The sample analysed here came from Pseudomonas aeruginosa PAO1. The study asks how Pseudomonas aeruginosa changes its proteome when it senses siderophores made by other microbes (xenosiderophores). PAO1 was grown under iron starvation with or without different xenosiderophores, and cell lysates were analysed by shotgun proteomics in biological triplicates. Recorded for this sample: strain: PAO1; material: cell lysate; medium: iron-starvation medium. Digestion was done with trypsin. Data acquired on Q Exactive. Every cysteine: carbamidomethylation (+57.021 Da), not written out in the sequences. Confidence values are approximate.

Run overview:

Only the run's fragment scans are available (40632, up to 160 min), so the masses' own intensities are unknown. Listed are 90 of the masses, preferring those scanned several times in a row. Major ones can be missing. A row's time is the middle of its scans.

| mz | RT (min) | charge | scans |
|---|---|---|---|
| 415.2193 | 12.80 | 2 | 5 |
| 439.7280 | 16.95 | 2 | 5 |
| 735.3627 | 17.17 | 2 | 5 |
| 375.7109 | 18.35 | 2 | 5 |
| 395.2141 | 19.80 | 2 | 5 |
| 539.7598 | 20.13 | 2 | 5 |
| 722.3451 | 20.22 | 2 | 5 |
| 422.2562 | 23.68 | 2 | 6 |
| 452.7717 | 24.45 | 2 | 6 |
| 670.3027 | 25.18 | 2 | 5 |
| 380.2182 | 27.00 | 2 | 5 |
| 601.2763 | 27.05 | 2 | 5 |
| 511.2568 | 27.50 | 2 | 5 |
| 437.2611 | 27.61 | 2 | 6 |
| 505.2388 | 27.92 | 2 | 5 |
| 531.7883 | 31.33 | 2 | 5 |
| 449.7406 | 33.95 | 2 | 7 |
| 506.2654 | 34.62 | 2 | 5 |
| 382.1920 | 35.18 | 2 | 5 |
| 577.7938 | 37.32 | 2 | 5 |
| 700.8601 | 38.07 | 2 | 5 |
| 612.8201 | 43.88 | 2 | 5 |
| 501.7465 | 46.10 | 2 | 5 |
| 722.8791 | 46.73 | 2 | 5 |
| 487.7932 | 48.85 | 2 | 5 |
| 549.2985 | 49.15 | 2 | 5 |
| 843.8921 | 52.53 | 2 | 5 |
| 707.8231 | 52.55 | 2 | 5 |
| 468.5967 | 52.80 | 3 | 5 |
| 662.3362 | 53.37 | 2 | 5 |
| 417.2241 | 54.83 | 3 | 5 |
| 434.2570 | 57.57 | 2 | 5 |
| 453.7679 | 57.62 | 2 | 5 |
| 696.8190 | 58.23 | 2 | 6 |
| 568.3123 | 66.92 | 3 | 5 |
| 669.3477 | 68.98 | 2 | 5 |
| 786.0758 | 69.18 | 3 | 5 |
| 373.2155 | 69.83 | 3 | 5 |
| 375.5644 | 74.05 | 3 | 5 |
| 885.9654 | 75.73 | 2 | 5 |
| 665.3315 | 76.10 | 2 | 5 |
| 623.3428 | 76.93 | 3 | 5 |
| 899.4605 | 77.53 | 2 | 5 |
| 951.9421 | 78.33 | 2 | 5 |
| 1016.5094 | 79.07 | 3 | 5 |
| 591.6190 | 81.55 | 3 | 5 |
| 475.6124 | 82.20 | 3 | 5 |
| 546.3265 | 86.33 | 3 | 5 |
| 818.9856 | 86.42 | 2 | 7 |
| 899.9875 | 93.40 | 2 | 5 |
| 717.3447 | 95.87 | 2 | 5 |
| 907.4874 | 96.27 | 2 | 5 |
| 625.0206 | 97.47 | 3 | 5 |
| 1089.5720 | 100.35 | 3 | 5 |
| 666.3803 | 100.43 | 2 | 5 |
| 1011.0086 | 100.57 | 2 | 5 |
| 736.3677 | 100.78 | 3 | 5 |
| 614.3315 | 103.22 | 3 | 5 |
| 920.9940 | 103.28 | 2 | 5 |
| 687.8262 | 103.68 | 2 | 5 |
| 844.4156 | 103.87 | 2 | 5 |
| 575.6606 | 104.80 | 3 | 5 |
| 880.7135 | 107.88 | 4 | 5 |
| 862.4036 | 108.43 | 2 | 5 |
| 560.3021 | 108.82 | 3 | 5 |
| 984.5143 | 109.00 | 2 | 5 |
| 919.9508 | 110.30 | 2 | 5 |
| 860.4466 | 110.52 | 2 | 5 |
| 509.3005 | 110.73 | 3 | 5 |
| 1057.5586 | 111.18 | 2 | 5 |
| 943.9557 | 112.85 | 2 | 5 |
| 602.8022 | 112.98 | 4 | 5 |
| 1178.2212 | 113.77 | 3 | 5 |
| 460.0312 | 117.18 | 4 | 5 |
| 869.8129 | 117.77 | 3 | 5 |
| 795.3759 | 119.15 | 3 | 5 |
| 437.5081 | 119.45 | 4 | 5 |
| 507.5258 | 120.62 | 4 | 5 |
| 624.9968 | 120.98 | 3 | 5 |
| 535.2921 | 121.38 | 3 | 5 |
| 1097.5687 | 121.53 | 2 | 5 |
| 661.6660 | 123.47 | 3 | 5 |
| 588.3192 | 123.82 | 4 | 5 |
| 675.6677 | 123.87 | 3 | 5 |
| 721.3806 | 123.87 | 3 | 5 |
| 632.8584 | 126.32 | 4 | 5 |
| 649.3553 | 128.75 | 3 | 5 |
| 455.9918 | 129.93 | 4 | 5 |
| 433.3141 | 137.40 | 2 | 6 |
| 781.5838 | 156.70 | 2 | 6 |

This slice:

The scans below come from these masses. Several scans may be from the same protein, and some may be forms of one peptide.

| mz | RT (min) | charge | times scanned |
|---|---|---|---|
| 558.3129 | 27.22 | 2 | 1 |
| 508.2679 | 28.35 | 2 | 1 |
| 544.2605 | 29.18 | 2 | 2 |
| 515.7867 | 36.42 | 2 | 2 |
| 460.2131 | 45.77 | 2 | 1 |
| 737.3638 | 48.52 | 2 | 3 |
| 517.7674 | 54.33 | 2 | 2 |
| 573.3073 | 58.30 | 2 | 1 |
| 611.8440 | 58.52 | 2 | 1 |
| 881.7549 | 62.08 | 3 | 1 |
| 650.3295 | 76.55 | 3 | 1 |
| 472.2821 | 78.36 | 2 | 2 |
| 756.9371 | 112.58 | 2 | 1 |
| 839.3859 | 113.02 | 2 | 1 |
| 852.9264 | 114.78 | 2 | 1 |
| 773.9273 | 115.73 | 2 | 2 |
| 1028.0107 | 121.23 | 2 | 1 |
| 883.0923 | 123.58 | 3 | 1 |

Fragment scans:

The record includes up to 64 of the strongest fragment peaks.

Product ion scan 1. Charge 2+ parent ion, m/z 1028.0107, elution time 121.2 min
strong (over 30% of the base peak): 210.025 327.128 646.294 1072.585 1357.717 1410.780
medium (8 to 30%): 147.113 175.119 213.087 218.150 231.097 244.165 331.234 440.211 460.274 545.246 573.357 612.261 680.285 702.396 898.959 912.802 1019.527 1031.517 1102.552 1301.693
Marked peaks: y1 +K (147.113), y2 +A (218.150), y3 +I (331.234), y4 +E (460.274), y5 +L (573.357), y6 +E (702.396), y9 +QEL (1072.585), y12 +GDI (1357.717), y16 2+ (898.959), b6-H2O (680.285), a2 (231.097), int PDN (327.128), int PDNL (440.211), int PDNLGD (612.261)
Hits:
1. EEPDNLGDIQELELEIAK - 99%

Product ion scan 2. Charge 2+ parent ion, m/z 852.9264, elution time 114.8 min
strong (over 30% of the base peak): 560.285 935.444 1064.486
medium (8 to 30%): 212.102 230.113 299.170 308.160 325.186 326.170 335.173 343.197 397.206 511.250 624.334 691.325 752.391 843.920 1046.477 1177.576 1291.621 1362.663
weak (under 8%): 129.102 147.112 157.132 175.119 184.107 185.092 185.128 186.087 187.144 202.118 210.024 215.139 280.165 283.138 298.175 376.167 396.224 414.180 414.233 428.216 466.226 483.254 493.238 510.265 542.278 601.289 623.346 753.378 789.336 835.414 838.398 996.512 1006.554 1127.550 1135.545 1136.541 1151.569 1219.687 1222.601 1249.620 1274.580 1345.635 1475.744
Marked peaks: y1 +K (147.112), y3 +GM (335.173), y5 +PQ (560.285), y6 +M (691.325), y7 +F (838.398), y8 +P (935.444), y9 +E (1064.486), y10 +L (1177.576), y11 +N (1291.621), y12 +A (1362.663), y13 +I (1475.744), b2 +QT (230.113), b3 +I (343.197), b4 +A (414.233), y1-H2O (129.102), y9-H2O (1046.477), y11-NH3 (1274.580), y12-NH3 (1345.635), b2-H2O (212.102), b3-H2O (325.186), b3-NH3 (326.170), b4-H2O (396.224), b4-NH3 (397.206), b5-H2O (510.265), b5-NH3 (511.250), b6-H2O (623.346), b6-NH3 (624.334), b7-H2O (752.391), b7-NH3 (753.378), b9-H2O (996.512), b10-H2O (1127.550), a2 (202.118), precursor-H2O 2+ (843.920), int IA-CO (157.132), int IA (185.128), int AN (186.087), int TI-CO (187.144), int TI (215.139), int PQG (283.138), int IAN (299.170), int PFM (376.167), int MPQG (414.180), int ANLE (428.216)
Hits:
1. QTIANLEPFMPQGMK - 99%

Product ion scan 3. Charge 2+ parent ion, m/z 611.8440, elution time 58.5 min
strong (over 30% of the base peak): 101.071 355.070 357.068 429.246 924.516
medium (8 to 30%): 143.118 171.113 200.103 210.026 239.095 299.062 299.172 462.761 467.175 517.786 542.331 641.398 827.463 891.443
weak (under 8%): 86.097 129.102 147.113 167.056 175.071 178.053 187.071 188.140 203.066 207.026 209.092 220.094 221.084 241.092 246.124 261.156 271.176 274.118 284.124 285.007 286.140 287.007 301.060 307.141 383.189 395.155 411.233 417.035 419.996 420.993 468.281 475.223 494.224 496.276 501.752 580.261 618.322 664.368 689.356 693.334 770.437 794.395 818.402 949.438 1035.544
Marked peaks: y1 +K (147.113), y3 +GG (261.156), y5 +PA (429.246), y6 +L (542.331), y7 +V (641.398), y8 +E (770.437), y9 +G (827.463), y10 +P (924.516), y10 2+ (462.761), b2 +VA (171.113), b3 +Q (299.172), y1-H2O (129.102), y11-NH3 (1035.544), y11-H2O 2+ (517.786), a2 (143.118), a3 (271.176), int GE (187.071), int AQ (200.103), int PGE (284.124), int GEV (286.140), int PGEVL (496.276), immonium L/I (86.097), immonium Q (101.071)
Hits:
1. VAQPGEVLPAGGK - 99%

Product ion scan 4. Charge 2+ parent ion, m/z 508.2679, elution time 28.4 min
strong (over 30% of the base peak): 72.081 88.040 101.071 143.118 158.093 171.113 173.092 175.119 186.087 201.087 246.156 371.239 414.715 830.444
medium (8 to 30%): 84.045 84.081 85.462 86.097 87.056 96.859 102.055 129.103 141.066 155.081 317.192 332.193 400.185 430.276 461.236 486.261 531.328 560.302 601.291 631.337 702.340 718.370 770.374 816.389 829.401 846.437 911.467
Marked peaks: y1 +R (175.119), y2 +A (246.156), y3 +A (317.192), y4 +L (430.276), y5 +T (531.328), y8 +GNQ (830.444), b2 +NA (186.087), b8 (770.374), a1 (87.056), a2 (158.093), immonium Q-NH3 (84.045), immonium L/I (86.097), immonium Q (101.071)
Hits:
1. NAGNQTLAAR - 99%
Another precursor seems to contribute: AVQSAVEGQK (2+), giving b2 (171.113), y3 (332.193), y4 (461.236), y5 (560.302), y6 (631.337), y7 (718.370)

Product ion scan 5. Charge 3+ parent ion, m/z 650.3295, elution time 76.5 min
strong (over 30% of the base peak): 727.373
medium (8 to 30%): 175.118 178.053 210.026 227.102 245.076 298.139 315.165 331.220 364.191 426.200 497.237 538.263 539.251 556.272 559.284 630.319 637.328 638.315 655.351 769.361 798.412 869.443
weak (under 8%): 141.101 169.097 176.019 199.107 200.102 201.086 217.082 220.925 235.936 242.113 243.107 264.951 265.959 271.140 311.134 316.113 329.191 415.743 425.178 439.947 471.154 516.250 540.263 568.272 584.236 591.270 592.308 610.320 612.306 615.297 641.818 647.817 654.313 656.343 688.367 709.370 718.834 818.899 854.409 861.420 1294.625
Marked peaks: y3 +GRP (329.191), y5 +TE (559.284), y6 +A (630.319), y7 +P (727.373), y7 2+ (364.191), y8 +A (798.412), y9 +A (869.443), y13 (1294.625), y13 2+ (647.817), b2 +EA (201.086), b6 (556.272), b7 +V (655.351), y5-H2O 2+ (271.140), y6-H2O (612.306), y7-H2O (709.370), b4-H2O (311.134), b5-H2O (425.178), b6-H2O (538.263), b6-NH3 (539.251), b7-H2O (637.328), b7-NH3 (638.315), int AP-CO (141.101), int AP (169.097), int PE-CO (199.107), int AQ (200.102), int PE (227.102), int AGN (243.107), int PEA (298.139), int PEAQ (426.200), int PEAQA (497.237), int PEAQAA (568.272)
Hits:
1. EAAGNLVPEAQAAPATEGRP - 90%

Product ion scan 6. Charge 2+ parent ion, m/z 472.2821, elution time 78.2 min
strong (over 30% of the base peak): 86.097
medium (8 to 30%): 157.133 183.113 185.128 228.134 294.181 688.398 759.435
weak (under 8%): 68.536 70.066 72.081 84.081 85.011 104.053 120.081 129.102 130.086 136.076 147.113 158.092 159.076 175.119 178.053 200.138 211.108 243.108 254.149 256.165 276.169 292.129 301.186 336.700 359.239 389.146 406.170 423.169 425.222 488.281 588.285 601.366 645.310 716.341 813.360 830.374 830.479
Marked peaks: y1 +R (175.119), y3 +AL (359.239), y4 +E (488.281), y5 +L (601.366), y5 2+ (301.186), y6 +S (688.398), y7 +A (759.435), y8 +A (830.479), b2 +LA (185.128), b3 +A (256.165), y1-NH3 (158.092), a2 (157.133), int AS (159.076), immonium L/I (86.097)
Hits:
1. LAASLEALR - 99%
Another precursor seems to contribute: LNAGYMFK (2+), giving y1 (147.113), b2 (228.134), y2 (294.181), y3 (425.222), y4 (588.285), y5 (645.310), y6 (716.341)

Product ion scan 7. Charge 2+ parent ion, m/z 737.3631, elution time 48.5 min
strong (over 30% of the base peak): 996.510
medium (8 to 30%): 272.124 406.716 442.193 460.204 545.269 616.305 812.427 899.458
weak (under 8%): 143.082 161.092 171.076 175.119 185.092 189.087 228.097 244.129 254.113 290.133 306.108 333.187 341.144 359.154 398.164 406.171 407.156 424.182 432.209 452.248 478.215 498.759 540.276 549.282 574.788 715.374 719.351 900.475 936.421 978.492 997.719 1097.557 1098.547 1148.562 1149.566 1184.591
Marked peaks: y1 +R (175.119), y3 +AS (333.187), y5 +PD (545.269), y6 +A (616.305), y7 +V (715.374), y8 +P (812.427), y8 2+ (406.716), y9 +S (899.458), y10 +P (996.510), y10 2+ (498.759), y11 +T (1097.557), y11 2+ (549.282), y12 +S (1184.591), b2 +TS (189.087), b3 +T (290.133), b5 +ST (478.215), y10-H2O (978.492), y11-H2O 2+ (540.276), b2-H2O (171.076), b3-H2O (272.124), b4-H2O (359.154), b5-H2O (460.204), a2 (161.092), int PS (185.092), int PSPVA (452.248)
Hits:
1. TSTSTPSPVAPDASR - 99%

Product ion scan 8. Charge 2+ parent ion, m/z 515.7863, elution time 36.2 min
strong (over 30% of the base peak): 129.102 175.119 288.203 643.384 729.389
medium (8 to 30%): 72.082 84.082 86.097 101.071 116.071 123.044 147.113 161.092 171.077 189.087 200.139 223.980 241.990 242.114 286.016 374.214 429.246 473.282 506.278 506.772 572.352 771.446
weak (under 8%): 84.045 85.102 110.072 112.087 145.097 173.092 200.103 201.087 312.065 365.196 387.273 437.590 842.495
Marked peaks: y1 +R (175.119), y3 +AQ (374.214), y4 +V (473.282), y5 +V (572.352), y6 +A (643.384), y7 +Q (771.446), b2 +ST (189.087), b2-H2O (171.077), b3-H2O (242.114), a2 (161.092), immonium V (72.082), immonium Q-NH3 (84.045), immonium Q (101.071), immonium R-NH3 (112.087)
Hits:
1. STAQAVVAQR - 99%

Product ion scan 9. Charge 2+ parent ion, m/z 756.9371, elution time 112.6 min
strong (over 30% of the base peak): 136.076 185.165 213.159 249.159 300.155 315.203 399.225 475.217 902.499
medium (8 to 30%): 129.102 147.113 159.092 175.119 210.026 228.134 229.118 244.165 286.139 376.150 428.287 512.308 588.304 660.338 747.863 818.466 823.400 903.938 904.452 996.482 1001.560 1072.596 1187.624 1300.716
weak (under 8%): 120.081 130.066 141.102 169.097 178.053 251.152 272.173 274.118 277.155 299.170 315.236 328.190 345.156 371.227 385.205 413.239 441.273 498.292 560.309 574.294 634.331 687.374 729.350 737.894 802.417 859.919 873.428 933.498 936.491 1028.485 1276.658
Marked peaks: y1 +K (147.113), y3 +PA (315.203), y4 +I (428.287), y8 (902.499), y9 +V (1001.560), y10 +A (1072.596), y11 +D (1187.624), y12 +I (1300.716), b2 +LV (213.159), b4 +ID (441.273), b5 +A (512.308), y1-H2O (129.102), a2 (185.165), int PA-CO (141.102), int PA (169.097), int ID (229.118), int DAV (286.139), int IDA (300.155), int PDY (376.150), int VIDA (399.225), int VPDY (475.217), int PDYVI (588.304), immonium Y (136.076)
Hits:
1. LVIDAVPDYVIPAK - 99%

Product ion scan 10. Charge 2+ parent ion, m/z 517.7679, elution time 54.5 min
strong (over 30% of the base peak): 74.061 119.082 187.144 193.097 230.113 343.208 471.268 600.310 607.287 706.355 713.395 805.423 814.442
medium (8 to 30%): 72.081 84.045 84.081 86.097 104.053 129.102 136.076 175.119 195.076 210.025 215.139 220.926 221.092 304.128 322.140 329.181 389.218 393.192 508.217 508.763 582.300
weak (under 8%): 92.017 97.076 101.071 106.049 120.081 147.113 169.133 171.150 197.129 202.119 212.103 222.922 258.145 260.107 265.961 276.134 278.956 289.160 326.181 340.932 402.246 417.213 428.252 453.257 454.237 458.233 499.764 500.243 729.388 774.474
Marked peaks: y1 +R (175.119), y3 +SM (393.192), y4 +D (508.217), y5 +V (607.287), y6 +V (706.355), y7 +V (805.423), b2 +TQ (230.113), b3 +V (329.181), b4 +V (428.252), b2-H2O (212.103), a1 (74.061), a2 (202.119), precursor-H2O 2+ (508.763), immonium V (72.081), immonium Q-NH3 (84.045), immonium Q (101.071), immonium M (104.053)
Hits:
1. TQVVVDSMR - 99%
Another precursor seems to contribute: GYTIEQPAR (2+), giving b2 (221.092), b3 (322.140), y3 (343.208), y4 (471.268), y5 (600.310), y6 (713.395), y7 (814.442)

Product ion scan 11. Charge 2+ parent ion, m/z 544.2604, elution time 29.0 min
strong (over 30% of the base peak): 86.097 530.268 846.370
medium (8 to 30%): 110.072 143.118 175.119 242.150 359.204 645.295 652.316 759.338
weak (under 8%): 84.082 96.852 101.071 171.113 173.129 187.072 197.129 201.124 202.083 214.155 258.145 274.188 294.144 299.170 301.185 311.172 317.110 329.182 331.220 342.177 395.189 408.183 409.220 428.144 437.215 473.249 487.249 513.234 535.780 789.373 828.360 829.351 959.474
Marked peaks: y1 +R (175.119), y3 +PS (359.204), y4 +N (473.249), y5 +G (530.268), y6 +D (645.295), y7 +N (759.338), y8 +S (846.370), b3 +AGI (242.150), b4 +S (329.182), y3-NH3 (342.177), y8-H2O (828.360), y8-NH3 (829.351), b4-H2O (311.172), a2 (101.071), a3 (214.155), a4 (301.185), int GI-CO (143.118), int GI (171.113), int IS-CO (173.129), int IS (201.124), int SN (202.083), int GIS (258.145), int SND (317.110), immonium L/I (86.097)
Hits:
1. AGISNDGNPSR - 99%

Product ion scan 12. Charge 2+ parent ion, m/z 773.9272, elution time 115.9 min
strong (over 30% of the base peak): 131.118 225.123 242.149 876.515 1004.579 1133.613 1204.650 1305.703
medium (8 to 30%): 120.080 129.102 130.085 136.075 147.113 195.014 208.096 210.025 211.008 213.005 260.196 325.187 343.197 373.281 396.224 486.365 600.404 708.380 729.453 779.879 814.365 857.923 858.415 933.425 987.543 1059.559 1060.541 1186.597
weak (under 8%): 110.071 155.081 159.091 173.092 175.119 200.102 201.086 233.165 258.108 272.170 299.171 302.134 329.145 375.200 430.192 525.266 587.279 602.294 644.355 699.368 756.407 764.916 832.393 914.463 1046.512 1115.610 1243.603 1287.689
Marked peaks: y1 +K (147.113), y2 +L (260.196), y3 +L (373.281), y4 +I (486.365), y5 +N (600.404), y6 +E (729.453), y7 +F (876.515), y8 +Q (1004.579), y9 +E (1133.613), y10 +A (1204.650), y11 +T (1305.703), b2 +LQ (242.149), b3 +T (343.197), y1-H2O (129.102), y1-NH3 (130.085), y8-NH3 (987.543), y9-H2O (1115.610), y11-H2O (1287.689), y11-H2O 2+ (644.355), y12-H2O 2+ (708.380), b2-NH3 (225.123), b3-H2O (325.187), b4-H2O (396.224), b5-H2O (525.266), precursor-H2O 2+ (764.916), int TA-H2O (155.081), int TA (173.092), int AE (201.086), int EQ (258.108), int TAE (302.134), int QTAE (430.192), immonium F (120.080)
Hits:
1. LQTAEQFENILLK - 99%
Another precursor seems to contribute: QAEYIGVSVEGPFKPDTYRY (3+), giving b2 (200.102), b3 (329.145), y4 (602.294), y6 (814.365), y10 (1243.603)

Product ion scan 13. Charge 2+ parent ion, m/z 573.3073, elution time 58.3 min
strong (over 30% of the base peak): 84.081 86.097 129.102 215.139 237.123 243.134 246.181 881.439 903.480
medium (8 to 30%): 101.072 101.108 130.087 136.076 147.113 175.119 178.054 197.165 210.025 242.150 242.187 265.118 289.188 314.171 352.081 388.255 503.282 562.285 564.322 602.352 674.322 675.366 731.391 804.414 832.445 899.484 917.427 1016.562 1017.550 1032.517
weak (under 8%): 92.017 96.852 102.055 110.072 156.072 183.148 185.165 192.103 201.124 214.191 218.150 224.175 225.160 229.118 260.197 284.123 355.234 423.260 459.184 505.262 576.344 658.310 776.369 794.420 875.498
Marked peaks: y1 +K (147.113), y2 +A (218.150), y3 +A (289.188), y4 +V (388.255), y5 +D (503.282), y6 +V (602.352), y7 +E (731.391), y8 +T (832.445), y9 +A (903.480), y10 +E (1032.517), b2 +IE (243.134), b3 +A (314.171), y1-H2O (129.102), y1-NH3 (130.087), y2-NH3 (201.124), a2 (215.139), int VAA (242.150), immonium K-NH3 (84.081), immonium L/I (86.097), immonium K (101.108), immonium E (102.055)
Hits:
1. IEATEVDVAAK - 99%

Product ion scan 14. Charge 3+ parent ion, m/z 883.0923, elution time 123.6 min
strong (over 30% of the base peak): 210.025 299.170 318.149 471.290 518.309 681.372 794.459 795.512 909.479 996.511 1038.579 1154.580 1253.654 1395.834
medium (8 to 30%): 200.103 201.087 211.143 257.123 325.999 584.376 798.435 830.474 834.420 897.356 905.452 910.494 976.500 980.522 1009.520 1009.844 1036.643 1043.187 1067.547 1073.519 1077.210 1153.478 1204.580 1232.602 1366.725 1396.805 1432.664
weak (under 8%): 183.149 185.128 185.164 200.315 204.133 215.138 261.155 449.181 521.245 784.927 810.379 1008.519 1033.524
Marked peaks: y4 (518.309), y5 +Y (681.372), y6 +I (794.459), y7 +D (909.479), y8 +S (996.511), y9 +A (1067.547), y10 +S (1154.580), y11 +V (1253.654), y12 +I (1366.725), b2 +EA (201.087), b8 (897.356), b10 +QQ (1153.478), y17-NH3 2+ (976.500)
Hits:
1. EAFEDSFAQQQIVSASDIYPVFR - 99%
Another precursor seems to contribute: IECEHLLLAAGSQSVELPILPLGGK (3+), giving y2 (204.133), y3 (261.155), y5 (471.290), y6 (584.376), b8 (1008.519), y10 (1036.643)

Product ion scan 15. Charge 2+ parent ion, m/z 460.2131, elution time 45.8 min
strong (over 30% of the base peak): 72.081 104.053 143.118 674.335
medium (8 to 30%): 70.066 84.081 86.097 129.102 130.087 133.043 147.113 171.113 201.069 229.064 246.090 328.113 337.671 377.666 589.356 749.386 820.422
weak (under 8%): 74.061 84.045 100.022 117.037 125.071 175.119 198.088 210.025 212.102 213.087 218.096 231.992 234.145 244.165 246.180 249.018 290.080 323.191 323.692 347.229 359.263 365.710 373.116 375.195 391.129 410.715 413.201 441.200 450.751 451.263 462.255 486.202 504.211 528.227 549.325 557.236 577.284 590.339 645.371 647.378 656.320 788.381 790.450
Marked peaks: y1 +K (147.113), y2 +S (234.145), y3 +L (347.229), y4 +D (462.255), y5 +D (577.284), y6 +P (674.335), y6 2+ (337.671), y7 +N (788.381), b2 +MN (246.090), y1-H2O (129.102), y1-NH3 (130.087), y6-H2O (656.320), b2-NH3 (229.064), a2 (218.096), int PDD (328.113), int PDDL (441.200), int PDDLS (528.227), immonium P (70.066), immonium K-NH3 (84.081), immonium L/I (86.097), immonium M (104.053)
Hits:
1. MNPDDLSK - 99%
Another precursor seems to contribute: VACETLVK (2+), giving b2 (171.113), y2 (246.180), y3 (359.263), y5 (589.356), y6 (749.386), y7 (820.422)

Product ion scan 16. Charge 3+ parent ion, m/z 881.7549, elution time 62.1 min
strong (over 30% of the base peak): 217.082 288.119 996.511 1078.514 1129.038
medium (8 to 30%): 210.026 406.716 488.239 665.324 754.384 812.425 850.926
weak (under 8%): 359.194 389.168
Relative to scan 7, this peptide measures about 1169.53 Da heavier. The peaks in common include that scan's y8, y8 2+ and y10.
Marked peaks: y8 (812.425), y8 2+ (406.716), y10 +PS (996.511), y17 2+ (850.926), y21 2+ (1078.514), y22 2+ +T (1129.038), b2 +SE (217.082), b3 +A (288.119), b5 +VT (488.239)
Hits:
1. SEAVTPQDDARTSTSTPSPVAPDASR - 90%

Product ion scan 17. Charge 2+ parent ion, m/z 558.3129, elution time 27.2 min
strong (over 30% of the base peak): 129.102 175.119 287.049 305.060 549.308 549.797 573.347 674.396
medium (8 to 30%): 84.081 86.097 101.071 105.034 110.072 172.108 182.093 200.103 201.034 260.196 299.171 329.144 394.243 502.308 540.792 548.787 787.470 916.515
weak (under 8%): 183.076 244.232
Marked peaks: y1 +R (175.119), y4 +AQK (502.308), y5 +A (573.347), y6 +T (674.396), y7 +L (787.470), y7 2+ (394.243), y8 +E (916.515), b2 +QA (200.103), b3 +E (329.144), b2-H2O (182.093), b2-NH3 (183.076), a1 (101.071), a2 (172.108), precursor-H2O 2+ (549.308), precursor-NH3 2+ (549.797), immonium K-NH3 (84.081), immonium L/I (86.097)
Hits:
1. QAELTAAQKR - 99%

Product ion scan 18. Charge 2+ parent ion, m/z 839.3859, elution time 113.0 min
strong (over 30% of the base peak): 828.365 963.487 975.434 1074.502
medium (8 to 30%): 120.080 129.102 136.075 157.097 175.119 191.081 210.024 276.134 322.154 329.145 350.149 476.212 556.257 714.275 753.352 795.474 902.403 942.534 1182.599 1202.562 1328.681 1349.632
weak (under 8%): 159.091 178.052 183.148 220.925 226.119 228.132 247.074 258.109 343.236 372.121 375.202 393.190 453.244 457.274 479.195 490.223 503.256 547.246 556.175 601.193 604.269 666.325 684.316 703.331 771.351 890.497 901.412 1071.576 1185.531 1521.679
Marked peaks: y1 +R (175.119), y3 +SM (393.190), y4 +Y (556.257), y5 +Q (684.316), y6 +S (771.351), y7 +G (828.365), y8 +F (975.434), y9 +V (1074.502), y10 +Q (1202.562), y11 +F (1349.632), y13 +GD (1521.679), b2 +GV (157.097), b4 +GD (329.145), b5 +F (476.212), b6 +Q (604.269), y10-NH3 (1185.531), a2 (129.102), int QV (228.132), int FQ (276.134), int FQV (375.202), immonium F (120.080), immonium Y (136.075)
Hits:
1. GVGDFQVFGSQYSMR - 99%

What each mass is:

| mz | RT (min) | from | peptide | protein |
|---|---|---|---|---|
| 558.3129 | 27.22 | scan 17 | QAELTAAQKR | Multidrug resistance protein MdtA-like alpha-helical hairpin domain-containing protein (Q9HTV8) |
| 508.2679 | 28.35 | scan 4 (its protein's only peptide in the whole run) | NAGNQTLAAR | Probable transcriptional regulator (Q9I362) (rests on one peptide) |
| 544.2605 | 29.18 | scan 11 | AGISNDGNPSR | PA0587 |
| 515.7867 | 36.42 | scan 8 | STAQAVVAQR | Multidrug resistance protein MdtA-like alpha-helical hairpin domain-containing protein (Q9HTV8) |
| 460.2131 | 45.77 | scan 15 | MNPDDLSK | mexB |
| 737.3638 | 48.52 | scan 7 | TSTSTPSPVAPDASR | Heme biosynthesis operon protein HemX (Q9HTT7) |
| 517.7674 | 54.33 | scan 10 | TQVVVDSMR | mexB |
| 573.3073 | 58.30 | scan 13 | IEATEVDVAAK | Multidrug resistance protein MdtA-like alpha-helical hairpin domain-containing protein (Q9HTV8) |
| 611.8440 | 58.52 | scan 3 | VAQPGEVLPAGGK | Multidrug resistance protein MdtA-like alpha-helical hairpin domain-containing protein (Q9HTV8) |
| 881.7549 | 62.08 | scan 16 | SEAVTPQDDARTSTSTPSPVAPDASR | Heme biosynthesis operon protein HemX (Q9HTT7) |
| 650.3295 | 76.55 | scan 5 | EAAGNLVPEAQAAPATEGRP | Heme biosynthesis operon protein HemX (Q9HTT7) |
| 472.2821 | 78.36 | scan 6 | LAASLEALR | Heme biosynthesis operon protein HemX (Q9HTT7) |
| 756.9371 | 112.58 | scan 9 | LVIDAVPDYVIPAK | Multidrug resistance protein MdtA-like alpha-helical hairpin domain-containing protein (Q9HTV8) |
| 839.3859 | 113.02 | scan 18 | GVGDFQVFGSQYSMR | mexB |
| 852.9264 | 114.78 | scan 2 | QTIANLEPFMPQGMK | mexB |
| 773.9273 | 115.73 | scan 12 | LQTAEQFENILLK | mexB |
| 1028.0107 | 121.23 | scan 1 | EEPDNLGDIQELELEIAK | PA0587 |
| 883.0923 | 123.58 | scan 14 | EAFEDSFAQQQIVSASDIYPVFR | PA0587 |

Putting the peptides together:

- Scans 1, 11 and 14: 3 peptides of UPF0229 protein PA0587 (PA0587, Q9I5V0). These scans cover residues 151-161, 199-216 and 392-414 of its 423 residues.
- Scans 2, 10, 12, 15 and 18: 5 peptides of Multidrug resistance protein MexB (mexB, P52002). These scans cover residues 171-185, 240-252, 308-322, 587-595 and 780-787 of its 1046 residues.
- Scans 3, 8, 9, 13 and 17: 5 peptides of Multidrug resistance protein MdtA-like alpha-helical hairpin domain-containing protein (PA5232, Q9HTV8). These scans cover residues 45-55, 118-137, 228-240 and 272-285 of its 357 residues.
- Scans 5, 6, 7 and 16: 4 peptides of Heme biosynthesis operon protein HemX (PA5258, Q9HTT7). These scans cover residues 2-27, 184-192 and 357-376 of its 376 residues.